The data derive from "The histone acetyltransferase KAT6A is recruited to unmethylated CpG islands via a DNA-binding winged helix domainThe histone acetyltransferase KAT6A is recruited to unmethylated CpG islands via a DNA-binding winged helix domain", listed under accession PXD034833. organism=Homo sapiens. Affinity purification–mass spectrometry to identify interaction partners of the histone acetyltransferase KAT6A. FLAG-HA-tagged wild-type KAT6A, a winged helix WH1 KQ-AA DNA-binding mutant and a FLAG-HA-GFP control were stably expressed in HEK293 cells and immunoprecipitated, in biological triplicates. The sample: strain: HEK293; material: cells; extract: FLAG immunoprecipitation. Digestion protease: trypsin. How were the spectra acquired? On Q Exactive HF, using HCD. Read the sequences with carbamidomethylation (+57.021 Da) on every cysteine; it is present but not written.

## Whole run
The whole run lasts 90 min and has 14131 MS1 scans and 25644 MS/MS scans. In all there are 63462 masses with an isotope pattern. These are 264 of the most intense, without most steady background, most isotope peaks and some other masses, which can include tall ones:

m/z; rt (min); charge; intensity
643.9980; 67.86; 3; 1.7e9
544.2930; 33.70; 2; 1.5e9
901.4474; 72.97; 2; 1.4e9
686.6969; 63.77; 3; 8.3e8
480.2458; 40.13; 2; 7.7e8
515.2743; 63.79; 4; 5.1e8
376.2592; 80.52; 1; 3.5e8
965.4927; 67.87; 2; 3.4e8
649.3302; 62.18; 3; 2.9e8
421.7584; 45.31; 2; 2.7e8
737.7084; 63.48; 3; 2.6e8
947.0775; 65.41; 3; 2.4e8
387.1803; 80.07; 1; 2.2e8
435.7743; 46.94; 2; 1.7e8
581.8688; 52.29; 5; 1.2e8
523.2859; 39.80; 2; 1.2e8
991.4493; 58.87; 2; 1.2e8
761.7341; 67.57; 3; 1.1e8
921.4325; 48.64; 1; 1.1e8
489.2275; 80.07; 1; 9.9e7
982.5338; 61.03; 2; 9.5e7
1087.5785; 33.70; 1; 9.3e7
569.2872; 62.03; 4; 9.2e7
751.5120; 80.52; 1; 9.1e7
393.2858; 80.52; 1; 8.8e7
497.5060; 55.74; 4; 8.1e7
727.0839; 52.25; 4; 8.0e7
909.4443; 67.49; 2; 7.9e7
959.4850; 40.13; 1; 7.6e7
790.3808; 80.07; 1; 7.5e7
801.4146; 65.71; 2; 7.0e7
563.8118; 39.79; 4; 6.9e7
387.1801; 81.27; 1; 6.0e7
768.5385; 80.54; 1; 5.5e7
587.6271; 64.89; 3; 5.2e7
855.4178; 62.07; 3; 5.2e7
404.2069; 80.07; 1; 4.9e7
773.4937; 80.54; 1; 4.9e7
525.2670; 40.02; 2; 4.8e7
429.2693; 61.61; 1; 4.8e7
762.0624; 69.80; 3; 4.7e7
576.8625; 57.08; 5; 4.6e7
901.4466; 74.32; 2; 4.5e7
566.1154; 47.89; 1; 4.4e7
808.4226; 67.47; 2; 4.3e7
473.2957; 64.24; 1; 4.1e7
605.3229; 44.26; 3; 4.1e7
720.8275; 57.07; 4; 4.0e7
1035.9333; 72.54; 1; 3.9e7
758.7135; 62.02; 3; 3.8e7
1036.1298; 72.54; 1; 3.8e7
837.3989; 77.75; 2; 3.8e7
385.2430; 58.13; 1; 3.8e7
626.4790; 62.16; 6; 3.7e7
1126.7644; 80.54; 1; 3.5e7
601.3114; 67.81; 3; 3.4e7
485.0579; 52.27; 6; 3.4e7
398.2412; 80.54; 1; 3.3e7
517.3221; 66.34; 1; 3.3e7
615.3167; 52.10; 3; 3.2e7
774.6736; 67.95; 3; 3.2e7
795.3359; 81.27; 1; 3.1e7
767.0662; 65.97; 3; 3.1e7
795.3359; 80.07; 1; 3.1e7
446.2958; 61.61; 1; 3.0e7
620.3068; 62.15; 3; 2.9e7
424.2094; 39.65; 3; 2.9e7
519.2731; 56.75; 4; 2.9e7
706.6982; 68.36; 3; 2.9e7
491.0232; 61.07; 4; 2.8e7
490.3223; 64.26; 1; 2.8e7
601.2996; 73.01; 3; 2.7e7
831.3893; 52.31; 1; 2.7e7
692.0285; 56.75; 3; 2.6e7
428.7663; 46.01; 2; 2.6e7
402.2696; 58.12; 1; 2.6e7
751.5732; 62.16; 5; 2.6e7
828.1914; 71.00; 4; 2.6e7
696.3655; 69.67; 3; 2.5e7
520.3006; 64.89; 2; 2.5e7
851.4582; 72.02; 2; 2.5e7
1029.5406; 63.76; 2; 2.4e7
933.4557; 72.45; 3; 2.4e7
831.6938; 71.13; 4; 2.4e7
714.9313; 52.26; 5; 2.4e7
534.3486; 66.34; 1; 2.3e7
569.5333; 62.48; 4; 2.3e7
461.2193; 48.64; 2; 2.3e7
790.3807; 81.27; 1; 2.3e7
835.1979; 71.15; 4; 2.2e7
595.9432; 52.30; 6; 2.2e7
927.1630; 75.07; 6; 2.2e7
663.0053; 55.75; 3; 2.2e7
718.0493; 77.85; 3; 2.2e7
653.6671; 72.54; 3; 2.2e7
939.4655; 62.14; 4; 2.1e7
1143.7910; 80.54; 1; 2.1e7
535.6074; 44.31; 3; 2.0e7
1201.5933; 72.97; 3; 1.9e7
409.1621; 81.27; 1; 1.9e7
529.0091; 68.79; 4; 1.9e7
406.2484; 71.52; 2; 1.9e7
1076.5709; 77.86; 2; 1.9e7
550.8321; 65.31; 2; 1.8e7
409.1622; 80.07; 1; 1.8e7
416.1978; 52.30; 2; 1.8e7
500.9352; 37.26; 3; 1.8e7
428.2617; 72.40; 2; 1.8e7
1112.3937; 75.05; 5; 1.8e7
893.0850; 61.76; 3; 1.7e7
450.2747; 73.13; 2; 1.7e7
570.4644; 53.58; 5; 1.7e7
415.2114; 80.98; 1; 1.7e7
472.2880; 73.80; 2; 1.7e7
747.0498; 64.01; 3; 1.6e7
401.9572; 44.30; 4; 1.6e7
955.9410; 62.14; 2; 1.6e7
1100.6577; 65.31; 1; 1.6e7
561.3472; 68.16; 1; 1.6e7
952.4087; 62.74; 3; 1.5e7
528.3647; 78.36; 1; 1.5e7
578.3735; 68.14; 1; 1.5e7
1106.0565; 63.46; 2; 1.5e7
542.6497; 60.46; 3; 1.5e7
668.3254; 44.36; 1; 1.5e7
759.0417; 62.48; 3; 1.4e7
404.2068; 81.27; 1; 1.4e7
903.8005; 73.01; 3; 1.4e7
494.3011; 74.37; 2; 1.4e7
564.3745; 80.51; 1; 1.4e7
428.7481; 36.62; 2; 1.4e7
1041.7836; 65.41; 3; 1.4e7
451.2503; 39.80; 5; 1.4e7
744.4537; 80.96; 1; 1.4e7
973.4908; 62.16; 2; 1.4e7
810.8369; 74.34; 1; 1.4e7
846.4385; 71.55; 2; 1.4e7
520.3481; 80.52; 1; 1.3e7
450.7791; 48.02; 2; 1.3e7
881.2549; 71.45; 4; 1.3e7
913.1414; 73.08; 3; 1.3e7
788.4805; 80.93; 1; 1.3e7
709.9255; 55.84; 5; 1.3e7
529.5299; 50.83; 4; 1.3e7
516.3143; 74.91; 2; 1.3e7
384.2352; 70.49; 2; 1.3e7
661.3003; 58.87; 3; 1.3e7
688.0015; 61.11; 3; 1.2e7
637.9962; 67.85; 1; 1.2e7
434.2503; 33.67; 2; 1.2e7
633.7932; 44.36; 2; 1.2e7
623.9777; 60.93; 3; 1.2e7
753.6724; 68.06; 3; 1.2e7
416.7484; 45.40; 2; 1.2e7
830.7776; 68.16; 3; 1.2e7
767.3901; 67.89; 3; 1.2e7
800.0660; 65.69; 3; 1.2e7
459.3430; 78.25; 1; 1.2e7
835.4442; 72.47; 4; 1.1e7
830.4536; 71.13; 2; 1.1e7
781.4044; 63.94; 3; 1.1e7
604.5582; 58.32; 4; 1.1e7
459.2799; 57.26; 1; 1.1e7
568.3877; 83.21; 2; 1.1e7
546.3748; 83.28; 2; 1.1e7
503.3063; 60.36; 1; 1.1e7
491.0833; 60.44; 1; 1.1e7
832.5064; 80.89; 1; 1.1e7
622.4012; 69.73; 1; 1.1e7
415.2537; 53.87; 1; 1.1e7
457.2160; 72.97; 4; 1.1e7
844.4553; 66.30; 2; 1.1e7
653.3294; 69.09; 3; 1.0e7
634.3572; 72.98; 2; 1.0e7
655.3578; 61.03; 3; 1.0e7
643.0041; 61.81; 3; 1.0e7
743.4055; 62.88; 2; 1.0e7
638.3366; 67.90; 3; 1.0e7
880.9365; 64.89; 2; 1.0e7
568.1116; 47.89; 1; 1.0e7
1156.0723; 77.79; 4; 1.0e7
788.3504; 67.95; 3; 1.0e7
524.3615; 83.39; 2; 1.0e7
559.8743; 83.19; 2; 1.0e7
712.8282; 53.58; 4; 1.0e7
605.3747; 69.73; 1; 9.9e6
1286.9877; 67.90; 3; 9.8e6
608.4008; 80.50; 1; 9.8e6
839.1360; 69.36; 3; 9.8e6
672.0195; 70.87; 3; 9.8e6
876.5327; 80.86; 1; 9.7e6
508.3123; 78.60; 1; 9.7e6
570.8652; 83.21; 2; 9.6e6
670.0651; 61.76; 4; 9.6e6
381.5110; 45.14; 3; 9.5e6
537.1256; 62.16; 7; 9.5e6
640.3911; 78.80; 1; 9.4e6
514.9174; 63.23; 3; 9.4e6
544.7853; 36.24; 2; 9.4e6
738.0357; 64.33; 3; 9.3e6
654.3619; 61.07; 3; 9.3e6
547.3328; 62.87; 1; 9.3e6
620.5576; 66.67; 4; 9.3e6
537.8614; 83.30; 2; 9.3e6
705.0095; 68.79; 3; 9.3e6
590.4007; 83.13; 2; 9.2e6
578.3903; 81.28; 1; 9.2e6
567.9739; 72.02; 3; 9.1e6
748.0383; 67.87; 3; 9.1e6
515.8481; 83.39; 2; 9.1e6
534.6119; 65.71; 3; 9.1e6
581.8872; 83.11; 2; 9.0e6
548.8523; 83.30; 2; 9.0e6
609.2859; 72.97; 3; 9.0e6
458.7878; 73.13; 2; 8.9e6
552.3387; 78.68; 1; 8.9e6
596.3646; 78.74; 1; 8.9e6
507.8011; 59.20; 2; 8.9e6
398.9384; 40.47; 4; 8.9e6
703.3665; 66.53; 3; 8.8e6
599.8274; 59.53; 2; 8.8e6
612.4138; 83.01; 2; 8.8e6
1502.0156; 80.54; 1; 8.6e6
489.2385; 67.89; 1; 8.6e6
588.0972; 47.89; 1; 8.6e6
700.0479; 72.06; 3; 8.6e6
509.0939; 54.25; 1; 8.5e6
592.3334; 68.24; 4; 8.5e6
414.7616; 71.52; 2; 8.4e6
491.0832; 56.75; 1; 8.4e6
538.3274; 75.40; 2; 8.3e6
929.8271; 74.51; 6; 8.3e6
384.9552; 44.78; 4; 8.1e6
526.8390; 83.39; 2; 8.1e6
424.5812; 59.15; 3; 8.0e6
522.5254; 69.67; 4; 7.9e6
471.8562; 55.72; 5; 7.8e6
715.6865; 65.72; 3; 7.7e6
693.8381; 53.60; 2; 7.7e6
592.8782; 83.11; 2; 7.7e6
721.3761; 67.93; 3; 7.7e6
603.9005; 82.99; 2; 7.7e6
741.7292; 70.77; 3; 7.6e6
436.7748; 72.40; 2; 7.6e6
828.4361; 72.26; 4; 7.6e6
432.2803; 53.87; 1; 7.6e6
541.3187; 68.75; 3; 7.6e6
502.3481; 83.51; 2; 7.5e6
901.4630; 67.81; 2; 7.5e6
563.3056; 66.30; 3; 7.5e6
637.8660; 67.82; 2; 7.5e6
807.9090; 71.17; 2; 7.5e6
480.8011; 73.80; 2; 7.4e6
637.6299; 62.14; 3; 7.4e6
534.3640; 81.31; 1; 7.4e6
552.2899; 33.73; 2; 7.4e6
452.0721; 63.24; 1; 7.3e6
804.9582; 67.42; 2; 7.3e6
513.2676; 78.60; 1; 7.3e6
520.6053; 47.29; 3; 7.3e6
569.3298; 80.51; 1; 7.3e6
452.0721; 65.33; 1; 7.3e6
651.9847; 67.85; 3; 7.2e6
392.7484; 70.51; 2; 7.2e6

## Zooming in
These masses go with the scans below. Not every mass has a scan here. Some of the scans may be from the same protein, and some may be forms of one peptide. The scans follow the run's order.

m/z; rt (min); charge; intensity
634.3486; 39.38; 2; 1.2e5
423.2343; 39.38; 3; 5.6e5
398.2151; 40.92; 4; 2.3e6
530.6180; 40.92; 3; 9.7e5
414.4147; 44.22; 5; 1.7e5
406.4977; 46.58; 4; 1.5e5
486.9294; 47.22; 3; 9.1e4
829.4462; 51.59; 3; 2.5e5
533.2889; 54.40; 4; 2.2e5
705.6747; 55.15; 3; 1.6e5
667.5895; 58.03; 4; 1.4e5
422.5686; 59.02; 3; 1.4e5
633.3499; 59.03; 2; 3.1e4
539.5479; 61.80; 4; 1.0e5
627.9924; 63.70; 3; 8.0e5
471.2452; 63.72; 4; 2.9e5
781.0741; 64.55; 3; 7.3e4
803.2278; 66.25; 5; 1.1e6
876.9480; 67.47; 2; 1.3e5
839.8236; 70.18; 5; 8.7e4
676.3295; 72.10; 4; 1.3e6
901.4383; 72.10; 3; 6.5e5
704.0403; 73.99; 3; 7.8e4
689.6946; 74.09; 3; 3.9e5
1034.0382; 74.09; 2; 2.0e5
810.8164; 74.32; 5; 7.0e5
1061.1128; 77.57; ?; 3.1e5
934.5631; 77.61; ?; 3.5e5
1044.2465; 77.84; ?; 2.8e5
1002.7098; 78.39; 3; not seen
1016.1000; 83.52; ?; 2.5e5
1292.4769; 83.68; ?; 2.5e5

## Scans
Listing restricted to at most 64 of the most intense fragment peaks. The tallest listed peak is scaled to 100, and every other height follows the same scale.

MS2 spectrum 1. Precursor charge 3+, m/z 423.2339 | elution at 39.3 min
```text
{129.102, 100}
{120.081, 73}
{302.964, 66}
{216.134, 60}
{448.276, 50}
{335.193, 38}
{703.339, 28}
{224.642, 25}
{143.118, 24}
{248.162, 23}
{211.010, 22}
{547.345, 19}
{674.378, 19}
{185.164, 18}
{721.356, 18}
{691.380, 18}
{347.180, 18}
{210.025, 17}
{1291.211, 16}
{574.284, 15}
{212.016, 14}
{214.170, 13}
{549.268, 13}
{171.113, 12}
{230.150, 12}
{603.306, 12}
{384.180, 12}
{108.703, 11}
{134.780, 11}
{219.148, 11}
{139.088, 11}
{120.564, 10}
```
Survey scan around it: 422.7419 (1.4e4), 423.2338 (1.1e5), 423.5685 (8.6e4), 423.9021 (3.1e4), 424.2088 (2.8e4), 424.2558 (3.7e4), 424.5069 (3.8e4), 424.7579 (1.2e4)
Candidate peptides: {"ATKDGTFVISKT": "fairly confident"}
Peaks accounted for:
```text
{129.102, 100} unassigned
{120.081, 73} imm F
{302.964, 66} unassigned
{216.134, 60} unassigned
{448.276, 50} y4
{335.193, 38} y3
{703.339, 28} b7-H2O
{224.642, 25} y4²⁺
{143.118, 24} unassigned
{248.162, 23} y2
{211.010, 22} unassigned
{547.345, 19} y5
{674.378, 19} unassigned
{185.164, 18} unassigned
{721.356, 18} b7
{691.380, 18} unassigned
{347.180, 18} unassigned
{210.025, 17} unassigned
{1291.211, 16} unassigned
{574.284, 15} b6
{212.016, 14} unassigned
{214.170, 13} unassigned
{549.268, 13} unassigned
{171.113, 12} unassigned
{230.150, 12} y2-H2O
{603.306, 12} unassigned
{384.180, 12} unassigned
{108.703, 11} unassigned
{134.780, 11} unassigned
{219.148, 11} unassigned
{139.088, 11} unassigned
{120.564, 10} unassigned
```

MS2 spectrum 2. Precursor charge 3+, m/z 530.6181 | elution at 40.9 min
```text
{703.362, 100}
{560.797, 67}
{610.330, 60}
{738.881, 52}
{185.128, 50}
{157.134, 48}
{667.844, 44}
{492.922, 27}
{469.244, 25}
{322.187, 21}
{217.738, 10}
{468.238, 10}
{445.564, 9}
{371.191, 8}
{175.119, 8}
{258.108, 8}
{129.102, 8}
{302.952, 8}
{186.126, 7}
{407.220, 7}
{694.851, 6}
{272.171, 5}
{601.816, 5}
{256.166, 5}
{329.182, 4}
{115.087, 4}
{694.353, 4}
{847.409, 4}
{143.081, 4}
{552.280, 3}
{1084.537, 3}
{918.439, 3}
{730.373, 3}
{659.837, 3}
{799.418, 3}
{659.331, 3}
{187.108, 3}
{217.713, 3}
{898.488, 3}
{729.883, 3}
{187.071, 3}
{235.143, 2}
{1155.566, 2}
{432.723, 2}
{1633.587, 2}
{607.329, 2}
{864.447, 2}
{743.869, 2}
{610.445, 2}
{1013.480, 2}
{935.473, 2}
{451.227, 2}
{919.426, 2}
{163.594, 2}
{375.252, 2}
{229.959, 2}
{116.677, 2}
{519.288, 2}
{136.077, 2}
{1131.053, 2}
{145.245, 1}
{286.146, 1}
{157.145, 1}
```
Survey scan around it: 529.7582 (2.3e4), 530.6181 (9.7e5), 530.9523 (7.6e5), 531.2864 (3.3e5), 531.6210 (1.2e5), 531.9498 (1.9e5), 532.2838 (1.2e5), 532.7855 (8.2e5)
Candidate peptides: {"LAADVGKAGAEREFR": "confident"}
Peaks accounted for:
```text
{703.362, 100} y13²⁺
{560.797, 67} y10²⁺
{610.330, 60} y11²⁺
{738.881, 52} y14²⁺
{185.128, 50} b2
{157.134, 48} a2
{667.844, 44} y12²⁺
{492.922, 27} y14³⁺
{469.244, 25} y13³⁺
{322.187, 21} y2
{217.738, 10} unassigned
{468.238, 10} y8²⁺
{445.564, 9} y12³⁺
{371.191, 8} b4
{175.119, 8} y1
{258.108, 8} internal AAD
{129.102, 8} unassigned
{302.952, 8} unassigned
{186.126, 7} internal GK
{407.220, 7} unassigned
{694.851, 6} y13-NH3²⁺
{272.171, 5} unassigned
{601.816, 5} y11-NH3²⁺
{256.166, 5} b3
{329.182, 4} unassigned
{115.087, 4} internal AA-CO
{694.353, 4} y13-H2O²⁺
{847.409, 4} y7-NH3
{143.081, 4} internal AA
{552.280, 3} y10-NH3²⁺
{1084.537, 3} unassigned
{918.439, 3} y8-NH3
{730.373, 3} y14-NH3²⁺
{659.837, 3} y12-NH3²⁺ 13C
{799.418, 3} unassigned
{659.331, 3} y12-NH3²⁺
{187.108, 3} unassigned
{217.713, 3} unassigned
{898.488, 3} unassigned
{729.883, 3} unassigned
{187.071, 3} internal AD
{235.143, 2} unassigned
{1155.566, 2} unassigned
{432.723, 2} y7²⁺
{1633.587, 2} unassigned
{607.329, 2} y4
{864.447, 2} unassigned
{743.869, 2} unassigned
{610.445, 2} unassigned
{1013.480, 2} unassigned
{935.473, 2} y8
{451.227, 2} y3
{919.426, 2} unassigned
{163.594, 2} unassigned
{375.252, 2} unassigned
{229.959, 2} unassigned
{116.677, 2} unassigned
{519.288, 2} unassigned
{136.077, 2} unassigned
{1131.053, 2} unassigned
{145.245, 1} unassigned
{286.146, 1} unassigned
{157.145, 1} unassigned
```

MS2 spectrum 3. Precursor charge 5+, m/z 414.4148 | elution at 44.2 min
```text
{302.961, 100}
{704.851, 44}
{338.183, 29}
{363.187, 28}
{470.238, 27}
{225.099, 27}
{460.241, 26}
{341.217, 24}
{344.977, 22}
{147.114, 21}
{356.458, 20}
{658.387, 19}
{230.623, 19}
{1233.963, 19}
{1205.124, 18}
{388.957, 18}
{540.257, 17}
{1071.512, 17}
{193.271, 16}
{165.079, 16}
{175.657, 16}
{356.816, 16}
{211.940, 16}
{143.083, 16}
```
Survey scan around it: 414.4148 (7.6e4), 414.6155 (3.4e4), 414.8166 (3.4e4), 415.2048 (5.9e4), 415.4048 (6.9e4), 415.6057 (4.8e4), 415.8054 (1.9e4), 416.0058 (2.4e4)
Candidate peptides: {"SHILEQHPHTLDLSPSEK": "fairly confident"}
Peaks accounted for:
```text
{302.961, 100} unassigned
{704.851, 44} b12²⁺
{338.183, 29} b3
{363.187, 28} y3
{470.238, 27} b12³⁺
{225.099, 27} b2
{460.241, 26} y4
{341.217, 24} unassigned
{344.977, 22} unassigned
{147.114, 21} y1
{356.458, 20} unassigned
{658.387, 19} unassigned
{230.623, 19} y4²⁺
{1233.963, 19} unassigned
{1205.124, 18} unassigned
{388.957, 18} unassigned
{540.257, 17} unassigned
{1071.512, 17} unassigned
{193.271, 16} unassigned
{165.079, 16} unassigned
{175.657, 16} unassigned
{356.816, 16} unassigned
{211.940, 16} unassigned
{143.083, 16} unassigned
```

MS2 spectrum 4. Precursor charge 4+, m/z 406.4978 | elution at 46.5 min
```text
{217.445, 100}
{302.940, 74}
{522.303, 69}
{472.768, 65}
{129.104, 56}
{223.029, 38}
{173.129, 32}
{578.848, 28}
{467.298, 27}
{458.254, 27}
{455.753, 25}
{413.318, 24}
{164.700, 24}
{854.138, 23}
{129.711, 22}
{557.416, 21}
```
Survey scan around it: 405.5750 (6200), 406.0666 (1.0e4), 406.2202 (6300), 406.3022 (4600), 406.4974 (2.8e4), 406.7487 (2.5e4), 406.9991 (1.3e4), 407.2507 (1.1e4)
Candidate peptides: {"GKPLALVEEIRNRK": "tentative"}
Peaks accounted for:
```text
{217.445, 100} unassigned
{302.940, 74} unassigned
{522.303, 69} y8²⁺
{472.768, 65} y7²⁺
{129.104, 56} y1-H2O
{223.029, 38} unassigned
{173.129, 32} unassigned
{578.848, 28} y9²⁺
{467.298, 27} b5
{458.254, 27} unassigned
{455.753, 25} unassigned
{413.318, 24} unassigned
{164.700, 24} unassigned
{854.138, 23} unassigned
{129.711, 22} unassigned
{557.416, 21} unassigned
```

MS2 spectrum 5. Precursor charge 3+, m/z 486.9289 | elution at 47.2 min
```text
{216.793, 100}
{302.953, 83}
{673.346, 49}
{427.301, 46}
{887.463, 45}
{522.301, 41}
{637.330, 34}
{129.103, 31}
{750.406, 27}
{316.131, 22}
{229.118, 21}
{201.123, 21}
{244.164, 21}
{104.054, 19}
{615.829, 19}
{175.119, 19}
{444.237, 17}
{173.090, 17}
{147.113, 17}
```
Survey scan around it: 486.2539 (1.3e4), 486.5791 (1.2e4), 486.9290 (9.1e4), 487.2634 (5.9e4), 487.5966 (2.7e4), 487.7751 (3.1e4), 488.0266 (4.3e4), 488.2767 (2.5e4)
Candidate peptides: {"LDSQKHIDFSLR": "confident"}
Peaks accounted for:
```text
{216.793, 100} unassigned
{302.953, 83} unassigned
{673.346, 49} y11²⁺
{427.301, 46} unassigned
{887.463, 45} y7
{522.301, 41} y4
{637.330, 34} y5
{129.103, 31} unassigned
{750.406, 27} y6
{316.131, 22} unassigned
{229.118, 21} b2
{201.123, 21} a2
{244.164, 21} unassigned
{104.054, 19} unassigned
{615.829, 19} y10²⁺
{175.119, 19} y1
{444.237, 17} y7²⁺
{173.090, 17} unassigned
{147.113, 17} unassigned
```

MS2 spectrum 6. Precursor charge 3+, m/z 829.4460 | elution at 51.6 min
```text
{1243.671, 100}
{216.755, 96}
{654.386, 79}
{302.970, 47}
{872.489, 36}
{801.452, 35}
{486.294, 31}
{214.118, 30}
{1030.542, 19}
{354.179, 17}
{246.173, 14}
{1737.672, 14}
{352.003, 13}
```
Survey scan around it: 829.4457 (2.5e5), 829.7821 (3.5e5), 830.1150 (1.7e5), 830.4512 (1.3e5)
Candidate peptides: {"RVLGEVYLHTWITENTSIPTR isolated at M+1": "tentative"}
Peaks accounted for:
```text
{1243.671, 100} unassigned
{216.755, 96} unassigned
{654.386, 79} b6
{302.970, 47} unassigned
{872.489, 36} unassigned
{801.452, 35} unassigned
{486.294, 31} y4
{214.118, 30} unassigned
{1030.542, 19} y17²⁺
{354.179, 17} unassigned
{246.173, 14} unassigned
{1737.672, 14} unassigned
{352.003, 13} unassigned
```

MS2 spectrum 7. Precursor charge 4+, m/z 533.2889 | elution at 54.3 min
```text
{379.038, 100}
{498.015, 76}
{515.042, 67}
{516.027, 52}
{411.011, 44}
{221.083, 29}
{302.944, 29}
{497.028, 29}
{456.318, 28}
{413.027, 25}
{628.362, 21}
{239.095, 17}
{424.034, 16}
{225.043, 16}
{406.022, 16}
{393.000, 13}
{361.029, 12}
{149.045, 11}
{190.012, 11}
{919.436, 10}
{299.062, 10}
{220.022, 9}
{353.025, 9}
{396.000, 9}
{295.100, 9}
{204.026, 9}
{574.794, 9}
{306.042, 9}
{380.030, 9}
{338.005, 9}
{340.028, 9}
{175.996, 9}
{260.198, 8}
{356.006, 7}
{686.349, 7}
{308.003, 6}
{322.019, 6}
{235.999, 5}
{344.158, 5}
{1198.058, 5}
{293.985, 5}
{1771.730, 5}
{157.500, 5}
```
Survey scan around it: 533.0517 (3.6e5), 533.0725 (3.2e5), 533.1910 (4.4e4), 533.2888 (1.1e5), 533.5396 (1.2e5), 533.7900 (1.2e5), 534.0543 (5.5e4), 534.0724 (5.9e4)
Candidate peptides: {"THRETFFKTPGSLGDPVLK": "fairly confident"}
Peaks accounted for:
```text
{379.038, 100} unassigned
{498.015, 76} unassigned
{515.042, 67} unassigned
{516.027, 52} unassigned
{411.011, 44} unassigned
{221.083, 29} unassigned
{302.944, 29} unassigned
{497.028, 29} unassigned
{456.318, 28} y4
{413.027, 25} unassigned
{628.362, 21} y6
{239.095, 17} unassigned
{424.034, 16} unassigned
{225.043, 16} unassigned
{406.022, 16} unassigned
{393.000, 13} unassigned
{361.029, 12} unassigned
{149.045, 11} unassigned
{190.012, 11} unassigned
{919.436, 10} b7
{299.062, 10} unassigned
{220.022, 9} unassigned
{353.025, 9} unassigned
{396.000, 9} unassigned
{295.100, 9} unassigned
{204.026, 9} unassigned
{574.794, 9} b9²⁺
{306.042, 9} unassigned
{380.030, 9} unassigned
{338.005, 9} unassigned
{340.028, 9} unassigned
{175.996, 9} unassigned
{260.198, 8} y2
{356.006, 7} unassigned
{686.349, 7} b12-H2O²⁺
{308.003, 6} unassigned
{322.019, 6} unassigned
{235.999, 5} unassigned
{344.158, 5} unassigned
{1198.058, 5} unassigned
{293.985, 5} unassigned
{1771.730, 5} unassigned
{157.500, 5} unassigned
```

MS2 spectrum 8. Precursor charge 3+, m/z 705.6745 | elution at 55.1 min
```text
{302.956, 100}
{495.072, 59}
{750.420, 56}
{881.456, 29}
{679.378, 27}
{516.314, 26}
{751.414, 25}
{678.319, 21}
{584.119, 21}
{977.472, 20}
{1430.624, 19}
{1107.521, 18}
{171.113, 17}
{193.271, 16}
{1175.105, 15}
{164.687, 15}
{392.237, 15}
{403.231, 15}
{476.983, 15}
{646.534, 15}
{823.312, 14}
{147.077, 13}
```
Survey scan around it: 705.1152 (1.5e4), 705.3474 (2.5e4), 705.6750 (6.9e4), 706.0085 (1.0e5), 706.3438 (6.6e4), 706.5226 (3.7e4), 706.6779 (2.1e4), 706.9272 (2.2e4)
Candidate peptides: {"LGEEQKYEEQMAYLQQK": "fairly confident"}
Peaks accounted for:
```text
{302.956, 100} unassigned
{495.072, 59} unassigned
{750.420, 56} y6
{881.456, 29} y7
{679.378, 27} y5
{516.314, 26} y4
{751.414, 25} unassigned
{678.319, 21} unassigned
{584.119, 21} unassigned
{977.472, 20} unassigned
{1430.624, 19} unassigned
{1107.521, 18} unassigned
{171.113, 17} b2
{193.271, 16} unassigned
{1175.105, 15} unassigned
{164.687, 15} unassigned
{392.237, 15} unassigned
{403.231, 15} y3
{476.983, 15} unassigned
{646.534, 15} unassigned
{823.312, 14} unassigned
{147.077, 13} unassigned
```

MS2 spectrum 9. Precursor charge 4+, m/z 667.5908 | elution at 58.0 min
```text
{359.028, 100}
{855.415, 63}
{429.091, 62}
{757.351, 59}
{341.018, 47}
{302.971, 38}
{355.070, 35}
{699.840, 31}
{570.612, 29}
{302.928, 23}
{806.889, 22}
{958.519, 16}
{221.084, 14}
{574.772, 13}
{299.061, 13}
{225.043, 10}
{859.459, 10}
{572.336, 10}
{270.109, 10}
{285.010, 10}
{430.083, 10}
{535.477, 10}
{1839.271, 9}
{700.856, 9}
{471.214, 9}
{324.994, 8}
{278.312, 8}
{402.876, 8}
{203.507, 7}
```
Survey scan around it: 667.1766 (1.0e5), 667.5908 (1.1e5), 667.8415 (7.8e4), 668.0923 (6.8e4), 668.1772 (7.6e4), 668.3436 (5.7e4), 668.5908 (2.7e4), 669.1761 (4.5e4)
Candidate peptides: {"ASEVLKSSGVPVDGFYTEEVRQGGR": "tentative"}
Peaks accounted for:
```text
{359.028, 100} unassigned
{855.415, 63} y15²⁺
{429.091, 62} unassigned
{757.351, 59} y13²⁺
{341.018, 47} unassigned
{302.971, 38} unassigned
{355.070, 35} unassigned
{699.840, 31} y12²⁺
{570.612, 29} y15³⁺
{302.928, 23} unassigned
{806.889, 22} y14²⁺
{958.519, 16} b10
{221.084, 14} unassigned
{574.772, 13} unassigned
{299.061, 13} unassigned
{225.043, 10} unassigned
{859.459, 10} b9
{572.336, 10} unassigned
{270.109, 10} b3-H2O
{285.010, 10} unassigned
{430.083, 10} unassigned
{535.477, 10} unassigned
{1839.271, 9} unassigned
{700.856, 9} unassigned
{471.214, 9} unassigned
{324.994, 8} unassigned
{278.312, 8} unassigned
{402.876, 8} unassigned
{203.507, 7} unassigned
```

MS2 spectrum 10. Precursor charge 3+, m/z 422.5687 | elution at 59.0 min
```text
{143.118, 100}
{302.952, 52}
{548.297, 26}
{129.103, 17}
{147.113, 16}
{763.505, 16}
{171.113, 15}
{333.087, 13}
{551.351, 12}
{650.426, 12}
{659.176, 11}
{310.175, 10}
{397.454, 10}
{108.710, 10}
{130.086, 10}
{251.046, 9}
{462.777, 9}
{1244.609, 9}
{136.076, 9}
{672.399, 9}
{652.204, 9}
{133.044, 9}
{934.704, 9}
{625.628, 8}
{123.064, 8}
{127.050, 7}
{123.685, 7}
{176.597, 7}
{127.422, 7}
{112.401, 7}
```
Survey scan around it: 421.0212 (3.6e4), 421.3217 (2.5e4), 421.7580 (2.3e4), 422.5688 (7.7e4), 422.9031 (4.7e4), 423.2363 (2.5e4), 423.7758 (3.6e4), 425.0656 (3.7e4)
Candidate peptides: {"GLGDCLVKIYK": "confident"}
Peaks accounted for:
```text
{143.118, 100} a2
{302.952, 52} unassigned
{548.297, 26} y9²⁺
{129.103, 17} y1-H2O
{147.113, 16} y1
{763.505, 16} y6
{171.113, 15} b2
{333.087, 13} internal GDC
{551.351, 12} y4
{650.426, 12} y5
{659.176, 11} unassigned
{310.175, 10} y2
{397.454, 10} unassigned
{108.710, 10} unassigned
{130.086, 10} y1-NH3
{251.046, 9} unassigned
{462.777, 9} unassigned
{1244.609, 9} unassigned
{136.076, 9} imm Y
{672.399, 9} unassigned
{652.204, 9} unassigned
{133.044, 9} imm C(cam)
{934.704, 9} unassigned
{625.628, 8} unassigned
{123.064, 8} unassigned
{127.050, 7} unassigned
{123.685, 7} unassigned
{176.597, 7} unassigned
{127.422, 7} unassigned
{112.401, 7} unassigned
```

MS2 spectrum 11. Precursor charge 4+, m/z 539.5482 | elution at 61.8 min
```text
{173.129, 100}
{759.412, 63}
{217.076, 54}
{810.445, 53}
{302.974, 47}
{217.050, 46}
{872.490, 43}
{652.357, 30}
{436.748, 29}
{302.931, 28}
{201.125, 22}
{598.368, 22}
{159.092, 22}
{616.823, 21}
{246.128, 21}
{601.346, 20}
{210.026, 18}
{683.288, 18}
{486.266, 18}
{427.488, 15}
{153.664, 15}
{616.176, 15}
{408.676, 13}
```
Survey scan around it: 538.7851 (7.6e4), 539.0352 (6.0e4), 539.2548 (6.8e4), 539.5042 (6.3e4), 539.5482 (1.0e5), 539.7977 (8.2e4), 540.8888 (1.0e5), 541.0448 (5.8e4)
Candidate peptides: {"SLLRQPDISCILGTGGKSPR": "fairly confident"}
Peaks accounted for:
```text
{173.129, 100} a2
{759.412, 63} y8
{217.076, 54} unassigned
{810.445, 53} b7
{302.974, 47} unassigned
{217.050, 46} unassigned
{872.490, 43} y9
{652.357, 30} y18³⁺
{436.748, 29} y9²⁺
{302.931, 28} unassigned
{201.125, 22} b2
{598.368, 22} b5
{159.092, 22} unassigned
{616.823, 21} y12²⁺
{246.128, 21} unassigned
{601.346, 20} y6
{210.026, 18} unassigned
{683.288, 18} unassigned
{486.266, 18} unassigned
{427.488, 15} unassigned
{153.664, 15} unassigned
{616.176, 15} unassigned
{408.676, 13} unassigned
```

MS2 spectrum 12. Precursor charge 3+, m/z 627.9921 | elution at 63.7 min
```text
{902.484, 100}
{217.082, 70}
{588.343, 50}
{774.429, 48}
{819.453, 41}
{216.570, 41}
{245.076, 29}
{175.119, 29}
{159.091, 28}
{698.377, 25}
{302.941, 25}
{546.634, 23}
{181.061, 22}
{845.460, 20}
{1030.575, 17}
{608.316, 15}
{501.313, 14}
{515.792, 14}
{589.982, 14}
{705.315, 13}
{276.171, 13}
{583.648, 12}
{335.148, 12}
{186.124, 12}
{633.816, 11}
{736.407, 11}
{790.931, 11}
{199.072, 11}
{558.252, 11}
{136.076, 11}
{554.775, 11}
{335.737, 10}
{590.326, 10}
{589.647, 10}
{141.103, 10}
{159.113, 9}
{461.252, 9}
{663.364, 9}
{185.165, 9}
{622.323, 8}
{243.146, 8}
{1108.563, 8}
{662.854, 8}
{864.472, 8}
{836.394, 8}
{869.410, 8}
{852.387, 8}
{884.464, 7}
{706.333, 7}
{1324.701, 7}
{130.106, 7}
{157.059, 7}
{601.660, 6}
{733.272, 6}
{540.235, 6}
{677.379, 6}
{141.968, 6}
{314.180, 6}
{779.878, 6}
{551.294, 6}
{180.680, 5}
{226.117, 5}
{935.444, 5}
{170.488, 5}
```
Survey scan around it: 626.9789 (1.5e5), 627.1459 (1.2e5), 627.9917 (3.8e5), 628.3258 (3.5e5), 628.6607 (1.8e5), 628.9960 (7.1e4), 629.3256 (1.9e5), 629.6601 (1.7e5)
Candidate peptides: {"DEGGKAFFKGAWSNVLR": "confident"}
Peaks accounted for:
```text
{902.484, 100} y8
{217.082, 70} a2
{588.343, 50} y5
{774.429, 48} y6
{819.453, 41} y15²⁺
{216.570, 41} unassigned
{245.076, 29} b2
{175.119, 29} y1
{159.091, 28} imm W
{698.377, 25} y12²⁺
{302.941, 25} unassigned
{546.634, 23} y15³⁺
{181.061, 22} unassigned
{845.460, 20} y7
{1030.575, 17} y9
{608.316, 15} unassigned
{501.313, 14} y4
{515.792, 14} y9²⁺
{589.982, 14} y16³⁺ 13C
{705.315, 13} b7
{276.171, 13} internal FK
{583.648, 12} unassigned
{335.148, 12} unassigned
{186.124, 12} internal GK
{633.816, 11} unassigned
{736.407, 11} unassigned
{790.931, 11} y14²⁺
{199.072, 11} unassigned
{558.252, 11} b6
{136.076, 11} unassigned
{554.775, 11} b11²⁺
{335.737, 10} unassigned
{590.326, 10} unassigned
{589.647, 10} y16³⁺
{141.103, 10} unassigned
{159.113, 9} unassigned
{461.252, 9} unassigned
{663.364, 9} unassigned
{185.165, 9} unassigned
{622.323, 8} parent-NH3³⁺
{243.146, 8} internal GGK
{1108.563, 8} unassigned
{662.854, 8} y11²⁺
{864.472, 8} unassigned
{836.394, 8} unassigned
{869.410, 8} unassigned
{852.387, 8} b8
{884.464, 7} y8-H2O
{706.333, 7} unassigned
{1324.701, 7} y11
{130.106, 7} unassigned
{157.059, 7} unassigned
{601.660, 6} unassigned
{733.272, 6} unassigned
{540.235, 6} b6-H2O
{677.379, 6} unassigned
{141.968, 6} unassigned
{314.180, 6} internal GGKA
{779.878, 6} unassigned
{551.294, 6} unassigned
{180.680, 5} unassigned
{226.117, 5} unassigned
{935.444, 5} unassigned
{170.488, 5} unassigned
```

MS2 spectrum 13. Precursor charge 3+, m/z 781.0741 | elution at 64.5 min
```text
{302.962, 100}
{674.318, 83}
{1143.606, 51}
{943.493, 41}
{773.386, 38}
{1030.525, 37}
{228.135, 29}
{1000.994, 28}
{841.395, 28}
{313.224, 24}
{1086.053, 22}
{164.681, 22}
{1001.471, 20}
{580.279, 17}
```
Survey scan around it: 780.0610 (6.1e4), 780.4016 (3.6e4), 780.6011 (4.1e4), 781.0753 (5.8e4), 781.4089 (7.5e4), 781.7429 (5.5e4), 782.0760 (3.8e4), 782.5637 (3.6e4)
Candidate peptides: {"GLGLDESGLAKQAASGLVGQENAR": "fairly confident"}
Peaks accounted for:
```text
{302.962, 100} unassigned
{674.318, 83} y6
{1143.606, 51} unassigned
{943.493, 41} y9
{773.386, 38} y7
{1030.525, 37} y10
{228.135, 29} b3
{1000.994, 28} y20²⁺
{841.395, 28} unassigned
{313.224, 24} internal LAK
{1086.053, 22} y22²⁺
{164.681, 22} unassigned
{1001.471, 20} unassigned
{580.279, 17} unassigned
```

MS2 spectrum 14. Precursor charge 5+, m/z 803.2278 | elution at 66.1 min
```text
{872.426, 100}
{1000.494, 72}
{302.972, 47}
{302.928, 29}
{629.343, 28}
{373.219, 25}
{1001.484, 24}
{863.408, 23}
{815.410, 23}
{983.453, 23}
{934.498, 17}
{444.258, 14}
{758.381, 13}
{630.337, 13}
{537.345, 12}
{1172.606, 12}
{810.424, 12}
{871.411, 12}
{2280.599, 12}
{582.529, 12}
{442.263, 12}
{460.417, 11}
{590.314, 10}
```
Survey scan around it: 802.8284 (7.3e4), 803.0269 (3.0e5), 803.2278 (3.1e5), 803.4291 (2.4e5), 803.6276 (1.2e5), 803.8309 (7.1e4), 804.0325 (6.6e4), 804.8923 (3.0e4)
Candidate peptides: no reliable match

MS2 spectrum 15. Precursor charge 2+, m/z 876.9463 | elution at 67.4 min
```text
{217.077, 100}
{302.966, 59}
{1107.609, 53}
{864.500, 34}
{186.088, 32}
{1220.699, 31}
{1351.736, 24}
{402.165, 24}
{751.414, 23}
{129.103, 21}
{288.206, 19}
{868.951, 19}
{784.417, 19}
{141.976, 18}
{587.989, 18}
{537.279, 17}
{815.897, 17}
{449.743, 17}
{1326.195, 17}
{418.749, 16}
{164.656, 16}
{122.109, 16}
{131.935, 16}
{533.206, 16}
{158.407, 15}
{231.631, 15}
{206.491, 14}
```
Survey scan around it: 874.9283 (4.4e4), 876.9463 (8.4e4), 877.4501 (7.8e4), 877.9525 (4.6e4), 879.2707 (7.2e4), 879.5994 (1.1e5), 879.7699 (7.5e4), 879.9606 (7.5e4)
Candidate peptides: {"NASEMIDKLTLTFNR": "fairly confident"}
Peaks accounted for:
```text
{217.077, 100} unassigned
{302.966, 59} unassigned
{1107.609, 53} y9
{864.500, 34} y7
{186.088, 32} b2
{1220.699, 31} y10
{1351.736, 24} y11
{402.165, 24} b4
{751.414, 23} y6
{129.103, 21} unassigned
{288.206, 19} unassigned
{868.951, 19} unassigned
{784.417, 19} y13²⁺
{141.976, 18} unassigned
{587.989, 18} unassigned
{537.279, 17} y4
{815.897, 17} unassigned
{449.743, 17} unassigned
{1326.195, 17} unassigned
{418.749, 16} unassigned
{164.656, 16} unassigned
{122.109, 16} unassigned
{131.935, 16} unassigned
{533.206, 16} b5
{158.407, 15} unassigned
{231.631, 15} unassigned
{206.491, 14} unassigned
```

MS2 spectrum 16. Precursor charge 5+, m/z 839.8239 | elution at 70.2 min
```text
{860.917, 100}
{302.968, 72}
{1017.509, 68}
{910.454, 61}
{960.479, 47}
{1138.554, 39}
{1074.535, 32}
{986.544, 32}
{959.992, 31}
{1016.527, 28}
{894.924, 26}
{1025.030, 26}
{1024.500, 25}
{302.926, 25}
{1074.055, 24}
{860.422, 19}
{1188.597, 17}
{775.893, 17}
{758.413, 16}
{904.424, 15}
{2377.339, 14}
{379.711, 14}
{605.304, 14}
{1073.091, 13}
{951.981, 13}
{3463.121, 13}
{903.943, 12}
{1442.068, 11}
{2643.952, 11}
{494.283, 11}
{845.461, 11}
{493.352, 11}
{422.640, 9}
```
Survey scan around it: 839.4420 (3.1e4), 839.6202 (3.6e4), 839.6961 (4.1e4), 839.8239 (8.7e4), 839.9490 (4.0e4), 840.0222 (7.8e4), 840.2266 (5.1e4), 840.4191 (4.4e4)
Candidate peptides: {"GLFRPIENKDDAFTDSLQLDVVGDSAVDEFEKQRPSR isolated at M+1": "tentative"}
Peaks accounted for:
```text
{860.917, 100} y15²⁺
{302.968, 72} unassigned
{1017.509, 68} y18²⁺
{910.454, 61} y16²⁺
{960.479, 47} b17²⁺
{1138.554, 39} b20²⁺
{1074.535, 32} unassigned
{986.544, 32} unassigned
{959.992, 31} y17²⁺
{1016.527, 28} unassigned
{894.924, 26} b16-H2O²⁺
{1025.030, 26} unassigned
{1024.500, 25} b18²⁺
{302.926, 25} unassigned
{1074.055, 24} y19²⁺
{860.422, 19} b15²⁺
{1188.597, 17} unassigned
{775.893, 17} unassigned
{758.413, 16} unassigned
{904.424, 15} unassigned
{2377.339, 14} unassigned
{379.711, 14} unassigned
{605.304, 14} unassigned
{1073.091, 13} unassigned
{951.981, 13} b17-NH3²⁺
{3463.121, 13} unassigned
{903.943, 12} b16²⁺
{1442.068, 11} unassigned
{2643.952, 11} unassigned
{494.283, 11} unassigned
{845.461, 11} unassigned
{493.352, 11} unassigned
{422.640, 9} unassigned
```

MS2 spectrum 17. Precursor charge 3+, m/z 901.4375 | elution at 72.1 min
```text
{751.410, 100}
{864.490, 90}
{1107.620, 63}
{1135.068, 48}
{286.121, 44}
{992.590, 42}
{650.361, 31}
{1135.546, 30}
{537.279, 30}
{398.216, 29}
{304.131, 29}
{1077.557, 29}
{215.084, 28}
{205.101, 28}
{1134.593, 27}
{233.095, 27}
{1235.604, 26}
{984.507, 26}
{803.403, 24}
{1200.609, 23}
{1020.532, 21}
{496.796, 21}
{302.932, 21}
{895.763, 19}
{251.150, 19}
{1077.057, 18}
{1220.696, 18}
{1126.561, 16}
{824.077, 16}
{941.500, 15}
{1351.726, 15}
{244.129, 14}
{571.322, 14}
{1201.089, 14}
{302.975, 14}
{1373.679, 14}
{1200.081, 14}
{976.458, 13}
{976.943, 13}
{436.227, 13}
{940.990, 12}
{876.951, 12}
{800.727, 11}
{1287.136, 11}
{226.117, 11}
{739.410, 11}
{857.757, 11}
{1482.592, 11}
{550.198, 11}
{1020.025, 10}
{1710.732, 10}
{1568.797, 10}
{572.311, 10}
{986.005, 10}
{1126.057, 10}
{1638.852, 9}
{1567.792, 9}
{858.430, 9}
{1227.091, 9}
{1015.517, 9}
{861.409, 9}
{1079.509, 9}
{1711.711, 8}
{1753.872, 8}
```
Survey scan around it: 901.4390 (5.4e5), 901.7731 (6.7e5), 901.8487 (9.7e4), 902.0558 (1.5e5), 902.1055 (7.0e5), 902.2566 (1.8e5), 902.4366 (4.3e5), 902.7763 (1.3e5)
Against scan 15, this peptide measures about 949.41 Da heavier. Shared peaks include that scan's y4, y6, y7, y9, y10 and y11. Moved by the same mass: scan 15's b5 to 1482.592 (b14 here).
Candidate peptides: {"MTAMDNASKNASEMIDKLTLTFNR": "confident"}
Peaks accounted for:
```text
{751.410, 100} y6
{864.490, 90} y7
{1107.620, 63} y9
{1135.068, 48} unassigned
{286.121, 44} b3-H2O
{992.590, 42} y8
{650.361, 31} y5
{1135.546, 30} unassigned
{537.279, 30} y4
{398.216, 29} unassigned
{304.131, 29} b3
{1077.557, 29} y19²⁺ 13C
{215.084, 28} b2-H2O
{205.101, 28} a2
{1134.593, 27} unassigned
{233.095, 27} b2
{1235.604, 26} y22²⁺
{984.507, 26} y17²⁺
{803.403, 24} unassigned
{1200.609, 23} unassigned
{1020.532, 21} y18²⁺ 13C
{496.796, 21} y8²⁺
{302.932, 21} unassigned
{895.763, 19} parent-NH3³⁺
{251.150, 19} unassigned
{1077.057, 18} y19²⁺
{1220.696, 18} y10
{1126.561, 16} y20-NH3²⁺ 13C
{824.077, 16} y22³⁺
{941.500, 15} unassigned
{1351.726, 15} y11
{244.129, 14} internal DK
{571.322, 14} unassigned
{1201.089, 14} unassigned
{302.975, 14} unassigned
{1373.679, 14} unassigned
{1200.081, 14} y21²⁺
{976.458, 13} b18²⁺
{976.943, 13} unassigned
{436.227, 13} y3
{940.990, 12} y16²⁺
{876.951, 12} y15²⁺
{800.727, 11} unassigned
{1287.136, 11} unassigned
{226.117, 11} unassigned
{739.410, 11} unassigned
{857.757, 11} y23³⁺
{1482.592, 11} b14
{550.198, 11} b5
{1020.025, 10} y18²⁺
{1710.732, 10} b16
{1568.797, 10} y13 13C
{572.311, 10} unassigned
{986.005, 10} unassigned
{1126.057, 10} y20-NH3²⁺
{1638.852, 9} y14
{1567.792, 9} y13
{858.430, 9} unassigned
{1227.091, 9} y22-NH3²⁺
{1015.517, 9} unassigned
{861.409, 9} unassigned
{1079.509, 9} unassigned
{1711.711, 8} unassigned
{1753.872, 8} unassigned
```

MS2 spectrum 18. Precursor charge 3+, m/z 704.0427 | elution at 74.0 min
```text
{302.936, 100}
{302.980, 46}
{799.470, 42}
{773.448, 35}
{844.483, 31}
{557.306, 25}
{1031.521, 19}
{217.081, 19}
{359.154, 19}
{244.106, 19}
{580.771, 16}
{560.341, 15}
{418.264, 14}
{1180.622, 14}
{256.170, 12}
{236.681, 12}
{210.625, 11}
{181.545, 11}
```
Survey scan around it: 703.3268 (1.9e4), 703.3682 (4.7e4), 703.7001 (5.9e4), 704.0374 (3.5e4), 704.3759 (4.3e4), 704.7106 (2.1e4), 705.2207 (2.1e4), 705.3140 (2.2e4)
Candidate peptides: {"TDAAVSFAKDFLAGGVAAAISK": "fairly confident"}
Peaks accounted for:
```text
{302.936, 100} unassigned
{302.980, 46} unassigned
{799.470, 42} unassigned
{773.448, 35} y9
{844.483, 31} y10
{557.306, 25} unassigned
{1031.521, 19} unassigned
{217.081, 19} b2
{359.154, 19} b4
{244.106, 19} unassigned
{580.771, 16} unassigned
{560.341, 15} y6
{418.264, 14} y4
{1180.622, 14} unassigned
{256.170, 12} unassigned
{236.681, 12} unassigned
{210.625, 11} unassigned
{181.545, 11} unassigned
```

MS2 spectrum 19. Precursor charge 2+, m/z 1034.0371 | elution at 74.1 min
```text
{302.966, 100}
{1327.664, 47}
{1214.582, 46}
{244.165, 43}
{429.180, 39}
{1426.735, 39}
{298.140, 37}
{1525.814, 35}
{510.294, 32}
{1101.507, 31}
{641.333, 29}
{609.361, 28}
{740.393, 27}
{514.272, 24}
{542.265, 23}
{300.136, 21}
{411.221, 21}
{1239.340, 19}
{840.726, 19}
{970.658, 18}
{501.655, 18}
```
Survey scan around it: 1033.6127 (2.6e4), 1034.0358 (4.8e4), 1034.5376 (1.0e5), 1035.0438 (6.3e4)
Candidate peptides: {"MPAEIVVLLDSEDNPSLPK": "fairly confident"}
Peaks accounted for:
```text
{302.966, 100} unassigned
{1327.664, 47} y12
{1214.582, 46} y11
{244.165, 43} y2
{429.180, 39} b4
{1426.735, 39} y13
{298.140, 37} internal PAE
{1525.814, 35} y14
{510.294, 32} internal PAEIV
{1101.507, 31} y10
{641.333, 29} b6
{609.361, 28} internal PAEIVV
{740.393, 27} b7
{514.272, 24} a5
{542.265, 23} b5
{300.136, 21} b3
{411.221, 21} internal PAEI
{1239.340, 19} unassigned
{840.726, 19} unassigned
{970.658, 18} unassigned
{501.655, 18} unassigned
```

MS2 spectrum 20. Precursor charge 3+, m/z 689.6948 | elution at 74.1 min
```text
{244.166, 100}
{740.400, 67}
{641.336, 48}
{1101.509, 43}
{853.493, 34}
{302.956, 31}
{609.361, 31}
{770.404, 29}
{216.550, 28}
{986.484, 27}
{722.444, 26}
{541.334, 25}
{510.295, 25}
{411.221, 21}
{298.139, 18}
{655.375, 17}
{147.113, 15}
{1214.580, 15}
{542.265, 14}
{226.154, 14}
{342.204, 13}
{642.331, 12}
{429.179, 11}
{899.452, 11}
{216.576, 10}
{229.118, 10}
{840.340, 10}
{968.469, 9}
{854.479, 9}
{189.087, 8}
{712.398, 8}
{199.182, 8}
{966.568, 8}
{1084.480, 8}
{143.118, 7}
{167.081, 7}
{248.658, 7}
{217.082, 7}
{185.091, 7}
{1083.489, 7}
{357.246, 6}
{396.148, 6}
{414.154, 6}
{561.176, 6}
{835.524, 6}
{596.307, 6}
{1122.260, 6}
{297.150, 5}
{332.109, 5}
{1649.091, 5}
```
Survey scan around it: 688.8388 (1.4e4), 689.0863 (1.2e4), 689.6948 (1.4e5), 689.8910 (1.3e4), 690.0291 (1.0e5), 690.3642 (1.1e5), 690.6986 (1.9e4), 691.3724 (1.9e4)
The same neutral mass as scan 19, in a different charge state and at about the same time. Recurring here: scan 19's b4, b5, b6, b7, y2, y10 and y11.
Candidate peptides: {"MPAEIVVLLDSEDNPSLPK": "confident"}
Peaks accounted for:
```text
{244.166, 100} y2
{740.400, 67} b7
{641.336, 48} b6
{1101.509, 43} y10
{853.493, 34} b8
{302.956, 31} unassigned
{609.361, 31} internal PAEIVV
{770.404, 29} y7
{216.550, 28} unassigned
{986.484, 27} y9
{722.444, 26} unassigned
{541.334, 25} y5
{510.295, 25} internal PAEIV
{411.221, 21} internal PAEI
{298.139, 18} internal PAE
{655.375, 17} y6
{147.113, 15} y1
{1214.580, 15} y11
{542.265, 14} b5
{226.154, 14} y2-H2O
{342.204, 13} internal EIV
{642.331, 12} unassigned
{429.179, 11} b4
{899.452, 11} y8
{216.576, 10} unassigned
{229.118, 10} internal LD
{840.340, 10} unassigned
{968.469, 9} y9-H2O
{854.479, 9} unassigned
{189.087, 8} internal SE-CO
{712.398, 8} unassigned
{199.182, 8} unassigned
{966.568, 8} b9
{1084.480, 8} y10-NH3
{143.118, 7} unassigned
{167.081, 7} internal PS-H2O
{248.658, 7} unassigned
{217.082, 7} internal SE
{185.091, 7} internal PS
{1083.489, 7} y10-H2O
{357.246, 6} y3
{396.148, 6} unassigned
{414.154, 6} unassigned
{561.176, 6} unassigned
{835.524, 6} unassigned
{596.307, 6} unassigned
{1122.260, 6} unassigned
{297.150, 5} unassigned
{332.109, 5} internal DSE
{1649.091, 5} unassigned
```

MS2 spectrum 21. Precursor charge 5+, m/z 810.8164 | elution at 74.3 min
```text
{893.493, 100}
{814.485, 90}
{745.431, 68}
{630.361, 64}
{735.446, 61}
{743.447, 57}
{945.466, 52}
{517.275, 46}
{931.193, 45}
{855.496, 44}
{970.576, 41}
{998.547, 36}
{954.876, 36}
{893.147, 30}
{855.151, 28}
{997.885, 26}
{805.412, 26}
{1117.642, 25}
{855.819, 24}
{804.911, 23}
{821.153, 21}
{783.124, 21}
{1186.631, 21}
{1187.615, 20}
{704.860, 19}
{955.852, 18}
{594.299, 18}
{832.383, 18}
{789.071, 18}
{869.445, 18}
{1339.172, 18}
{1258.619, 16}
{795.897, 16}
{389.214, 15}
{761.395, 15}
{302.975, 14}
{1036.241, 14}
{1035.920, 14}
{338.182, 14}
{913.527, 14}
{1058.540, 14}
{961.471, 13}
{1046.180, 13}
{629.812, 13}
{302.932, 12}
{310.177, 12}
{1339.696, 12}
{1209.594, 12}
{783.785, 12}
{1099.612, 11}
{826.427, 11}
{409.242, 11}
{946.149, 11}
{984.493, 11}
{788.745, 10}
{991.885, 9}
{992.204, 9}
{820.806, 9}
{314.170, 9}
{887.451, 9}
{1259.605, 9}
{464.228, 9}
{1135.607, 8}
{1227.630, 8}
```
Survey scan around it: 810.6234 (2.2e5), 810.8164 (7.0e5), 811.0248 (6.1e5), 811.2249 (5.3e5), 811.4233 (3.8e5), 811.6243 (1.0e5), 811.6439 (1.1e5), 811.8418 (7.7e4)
Candidate peptides: {"SHILEQHPHTLDLSPSEKSN[+0.9840]ILEAWSEGVALLQDVR": "leaning", "SHILEQHPHTLDLSPSEKSNILEAWSEGVALLQDVR isolated at M+1": "doubtful"}
Peaks accounted for (best match):
```text
{893.493, 100} unassigned
{814.485, 90} y7
{745.431, 68} unassigned
{630.361, 64} y5
{735.446, 61} unassigned
{743.447, 57} y6
{945.466, 52} unassigned
{517.275, 46} y4
{931.193, 45} unassigned
{855.496, 44} unassigned
{970.576, 41} y9
{998.547, 36} unassigned
{954.876, 36} unassigned
{893.147, 30} unassigned
{855.151, 28} unassigned
{997.885, 26} unassigned
{805.412, 26} b14²⁺ 13C
{1117.642, 25} unassigned
{855.819, 24} unassigned
{804.911, 23} b14²⁺
{821.153, 21} unassigned
{783.124, 21} unassigned
{1186.631, 21} y11
{1187.615, 20} unassigned
{704.860, 19} b12²⁺
{955.852, 18} unassigned
{594.299, 18} unassigned
{832.383, 18} unassigned
{789.071, 18} b21³⁺
{869.445, 18} unassigned
{1339.172, 18} unassigned
{1258.619, 16} unassigned
{795.897, 16} b14-H2O²⁺
{389.214, 15} y3
{761.395, 15} b13²⁺
{302.975, 14} unassigned
{1036.241, 14} unassigned
{1035.920, 14} unassigned
{338.182, 14} b3
{913.527, 14} unassigned
{1058.540, 14} unassigned
{961.471, 13} b17²⁺
{1046.180, 13} unassigned
{629.812, 13} unassigned
{302.932, 12} unassigned
{310.177, 12} unassigned
{1339.696, 12} b24²⁺
{1209.594, 12} unassigned
{783.785, 12} unassigned
{1099.612, 11} y10
{826.427, 11} unassigned
{409.242, 11} unassigned
{946.149, 11} unassigned
{984.493, 11} b26³⁺
{788.745, 10} unassigned
{991.885, 9} unassigned
{992.204, 9} unassigned
{820.806, 9} unassigned
{314.170, 9} internal LEA
{887.451, 9} unassigned
{1259.605, 9} unassigned
{464.228, 9} unassigned
{1135.607, 8} unassigned
{1227.630, 8} unassigned
```

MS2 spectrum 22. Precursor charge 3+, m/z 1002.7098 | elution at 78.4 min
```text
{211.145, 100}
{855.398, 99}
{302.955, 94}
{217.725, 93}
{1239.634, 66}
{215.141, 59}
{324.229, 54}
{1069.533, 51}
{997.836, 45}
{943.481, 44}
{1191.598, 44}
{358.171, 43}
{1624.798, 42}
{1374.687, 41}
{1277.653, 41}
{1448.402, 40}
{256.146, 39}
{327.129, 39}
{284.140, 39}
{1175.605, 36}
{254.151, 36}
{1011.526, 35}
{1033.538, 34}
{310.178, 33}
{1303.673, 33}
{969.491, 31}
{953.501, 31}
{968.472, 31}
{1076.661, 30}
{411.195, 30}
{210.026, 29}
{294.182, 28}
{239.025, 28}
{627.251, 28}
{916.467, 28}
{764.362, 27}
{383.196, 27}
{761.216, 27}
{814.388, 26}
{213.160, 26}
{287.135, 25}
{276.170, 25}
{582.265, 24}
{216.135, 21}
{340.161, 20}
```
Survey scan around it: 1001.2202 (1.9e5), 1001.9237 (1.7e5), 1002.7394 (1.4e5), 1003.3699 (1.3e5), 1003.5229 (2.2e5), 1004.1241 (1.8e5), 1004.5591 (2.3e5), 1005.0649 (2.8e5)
Candidate peptides: no reliable match

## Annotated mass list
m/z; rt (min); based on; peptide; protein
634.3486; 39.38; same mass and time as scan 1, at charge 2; ATKDGTFVISKT; PTPMT1
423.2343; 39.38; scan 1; ATKDGTFVISKT; PTPMT1
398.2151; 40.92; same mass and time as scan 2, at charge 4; LAADVGKAGAEREFR; SLC25A5
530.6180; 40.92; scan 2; LAADVGKAGAEREFR; SLC25A5
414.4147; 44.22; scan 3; SHILEQHPHTLDLSPSEK; SPINDOC
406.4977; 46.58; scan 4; GKPLALVEEIRNRK (uncertain); NTPCR, if the peptide is right
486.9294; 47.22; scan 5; LDSQKHIDFSLR; RPS9
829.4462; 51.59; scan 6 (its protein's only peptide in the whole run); RVLGEVYLHTWITENTSIPTR isolated at M+1 (only a guess); GTF3C4, if the peptide is right (rests on one peptide)
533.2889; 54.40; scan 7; THRETFFKTPGSLGDPVLK; E2F7
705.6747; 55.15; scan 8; LGEEQKYEEQMAYLQQK; E2F7
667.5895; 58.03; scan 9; ASEVLKSSGVPVDGFYTEEVRQGGR (uncertain); NTPCR, if the peptide is right
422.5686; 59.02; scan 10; GLGDCLVKIYK; SLC25A5
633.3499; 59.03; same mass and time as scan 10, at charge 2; GLGDCLVKIYK; SLC25A5
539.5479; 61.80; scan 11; SLLRQPDISCILGTGGKSPR; NUP107
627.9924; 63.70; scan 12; DEGGKAFFKGAWSNVLR; SLC25A5 (or a close relative)
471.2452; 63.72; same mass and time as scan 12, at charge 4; DEGGKAFFKGAWSNVLR; SLC25A5 (or a close relative)
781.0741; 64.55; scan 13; GLGLDESGLAKQAASGLVGQENAR; RUVBL1
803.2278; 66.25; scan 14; no label; -
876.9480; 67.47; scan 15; NASEMIDKLTLTFNR; ATP5F1C
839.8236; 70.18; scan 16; GLFRPIENKDDAFTDSLQLDVVGDSAVDEFEKQRPSR isolated at M+1 (uncertain); E2F7, if the peptide is right
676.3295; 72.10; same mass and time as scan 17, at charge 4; MTAMDNASKNASEMIDKLTLTFNR; ATP5F1C
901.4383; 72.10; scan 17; MTAMDNASKNASEMIDKLTLTFNR; ATP5F1C
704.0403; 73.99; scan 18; TDAAVSFAKDFLAGGVAAAISK; SLC25A5
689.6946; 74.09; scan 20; MPAEIVVLLDSEDNPSLPK; SPINDOC
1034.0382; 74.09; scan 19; MPAEIVVLLDSEDNPSLPK; SPINDOC
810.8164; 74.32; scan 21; SHILEQHPHTLDLSPSEKSN[+0.9840]ILEAWSEGVALLQDVR (uncertain); SPINDOC, if the peptide is right
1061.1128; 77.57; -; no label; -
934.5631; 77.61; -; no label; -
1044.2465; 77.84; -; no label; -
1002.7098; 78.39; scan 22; no label; -
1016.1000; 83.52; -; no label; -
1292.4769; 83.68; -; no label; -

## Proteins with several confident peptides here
- Scans 2, 10, 12 and 18: 4 peptides of ADP/ATP translocase 2 (SLC25A5, P05141). These scans cover residues 2-23, 141-166 and 264-280 of its 298 residues. 1 of the peptides could also come from a close relative.
- Scans 3, 19 and 20: 2 peptides of Spindlin interactor and repressor of chromatin-binding protein (SPINDOC, Q9BUA3). These scans cover residues 108-125 and 171-189 of its 381 residues. Scan 21 may belong here too.
- Scans 7 and 8: 2 peptides of Transcription factor E2F7 (E2F7, Q96AV8). These scans cover residues 225-241 and 868-886 of its 911 residues. Scan 16 may belong here too.
- Scans 15 and 17: 2 peptides of ATP synthase F(1) complex subunit gamma, mitochondrial (ATP5F1C, P36542). These scans cover residues 254-277 of its 298 residues.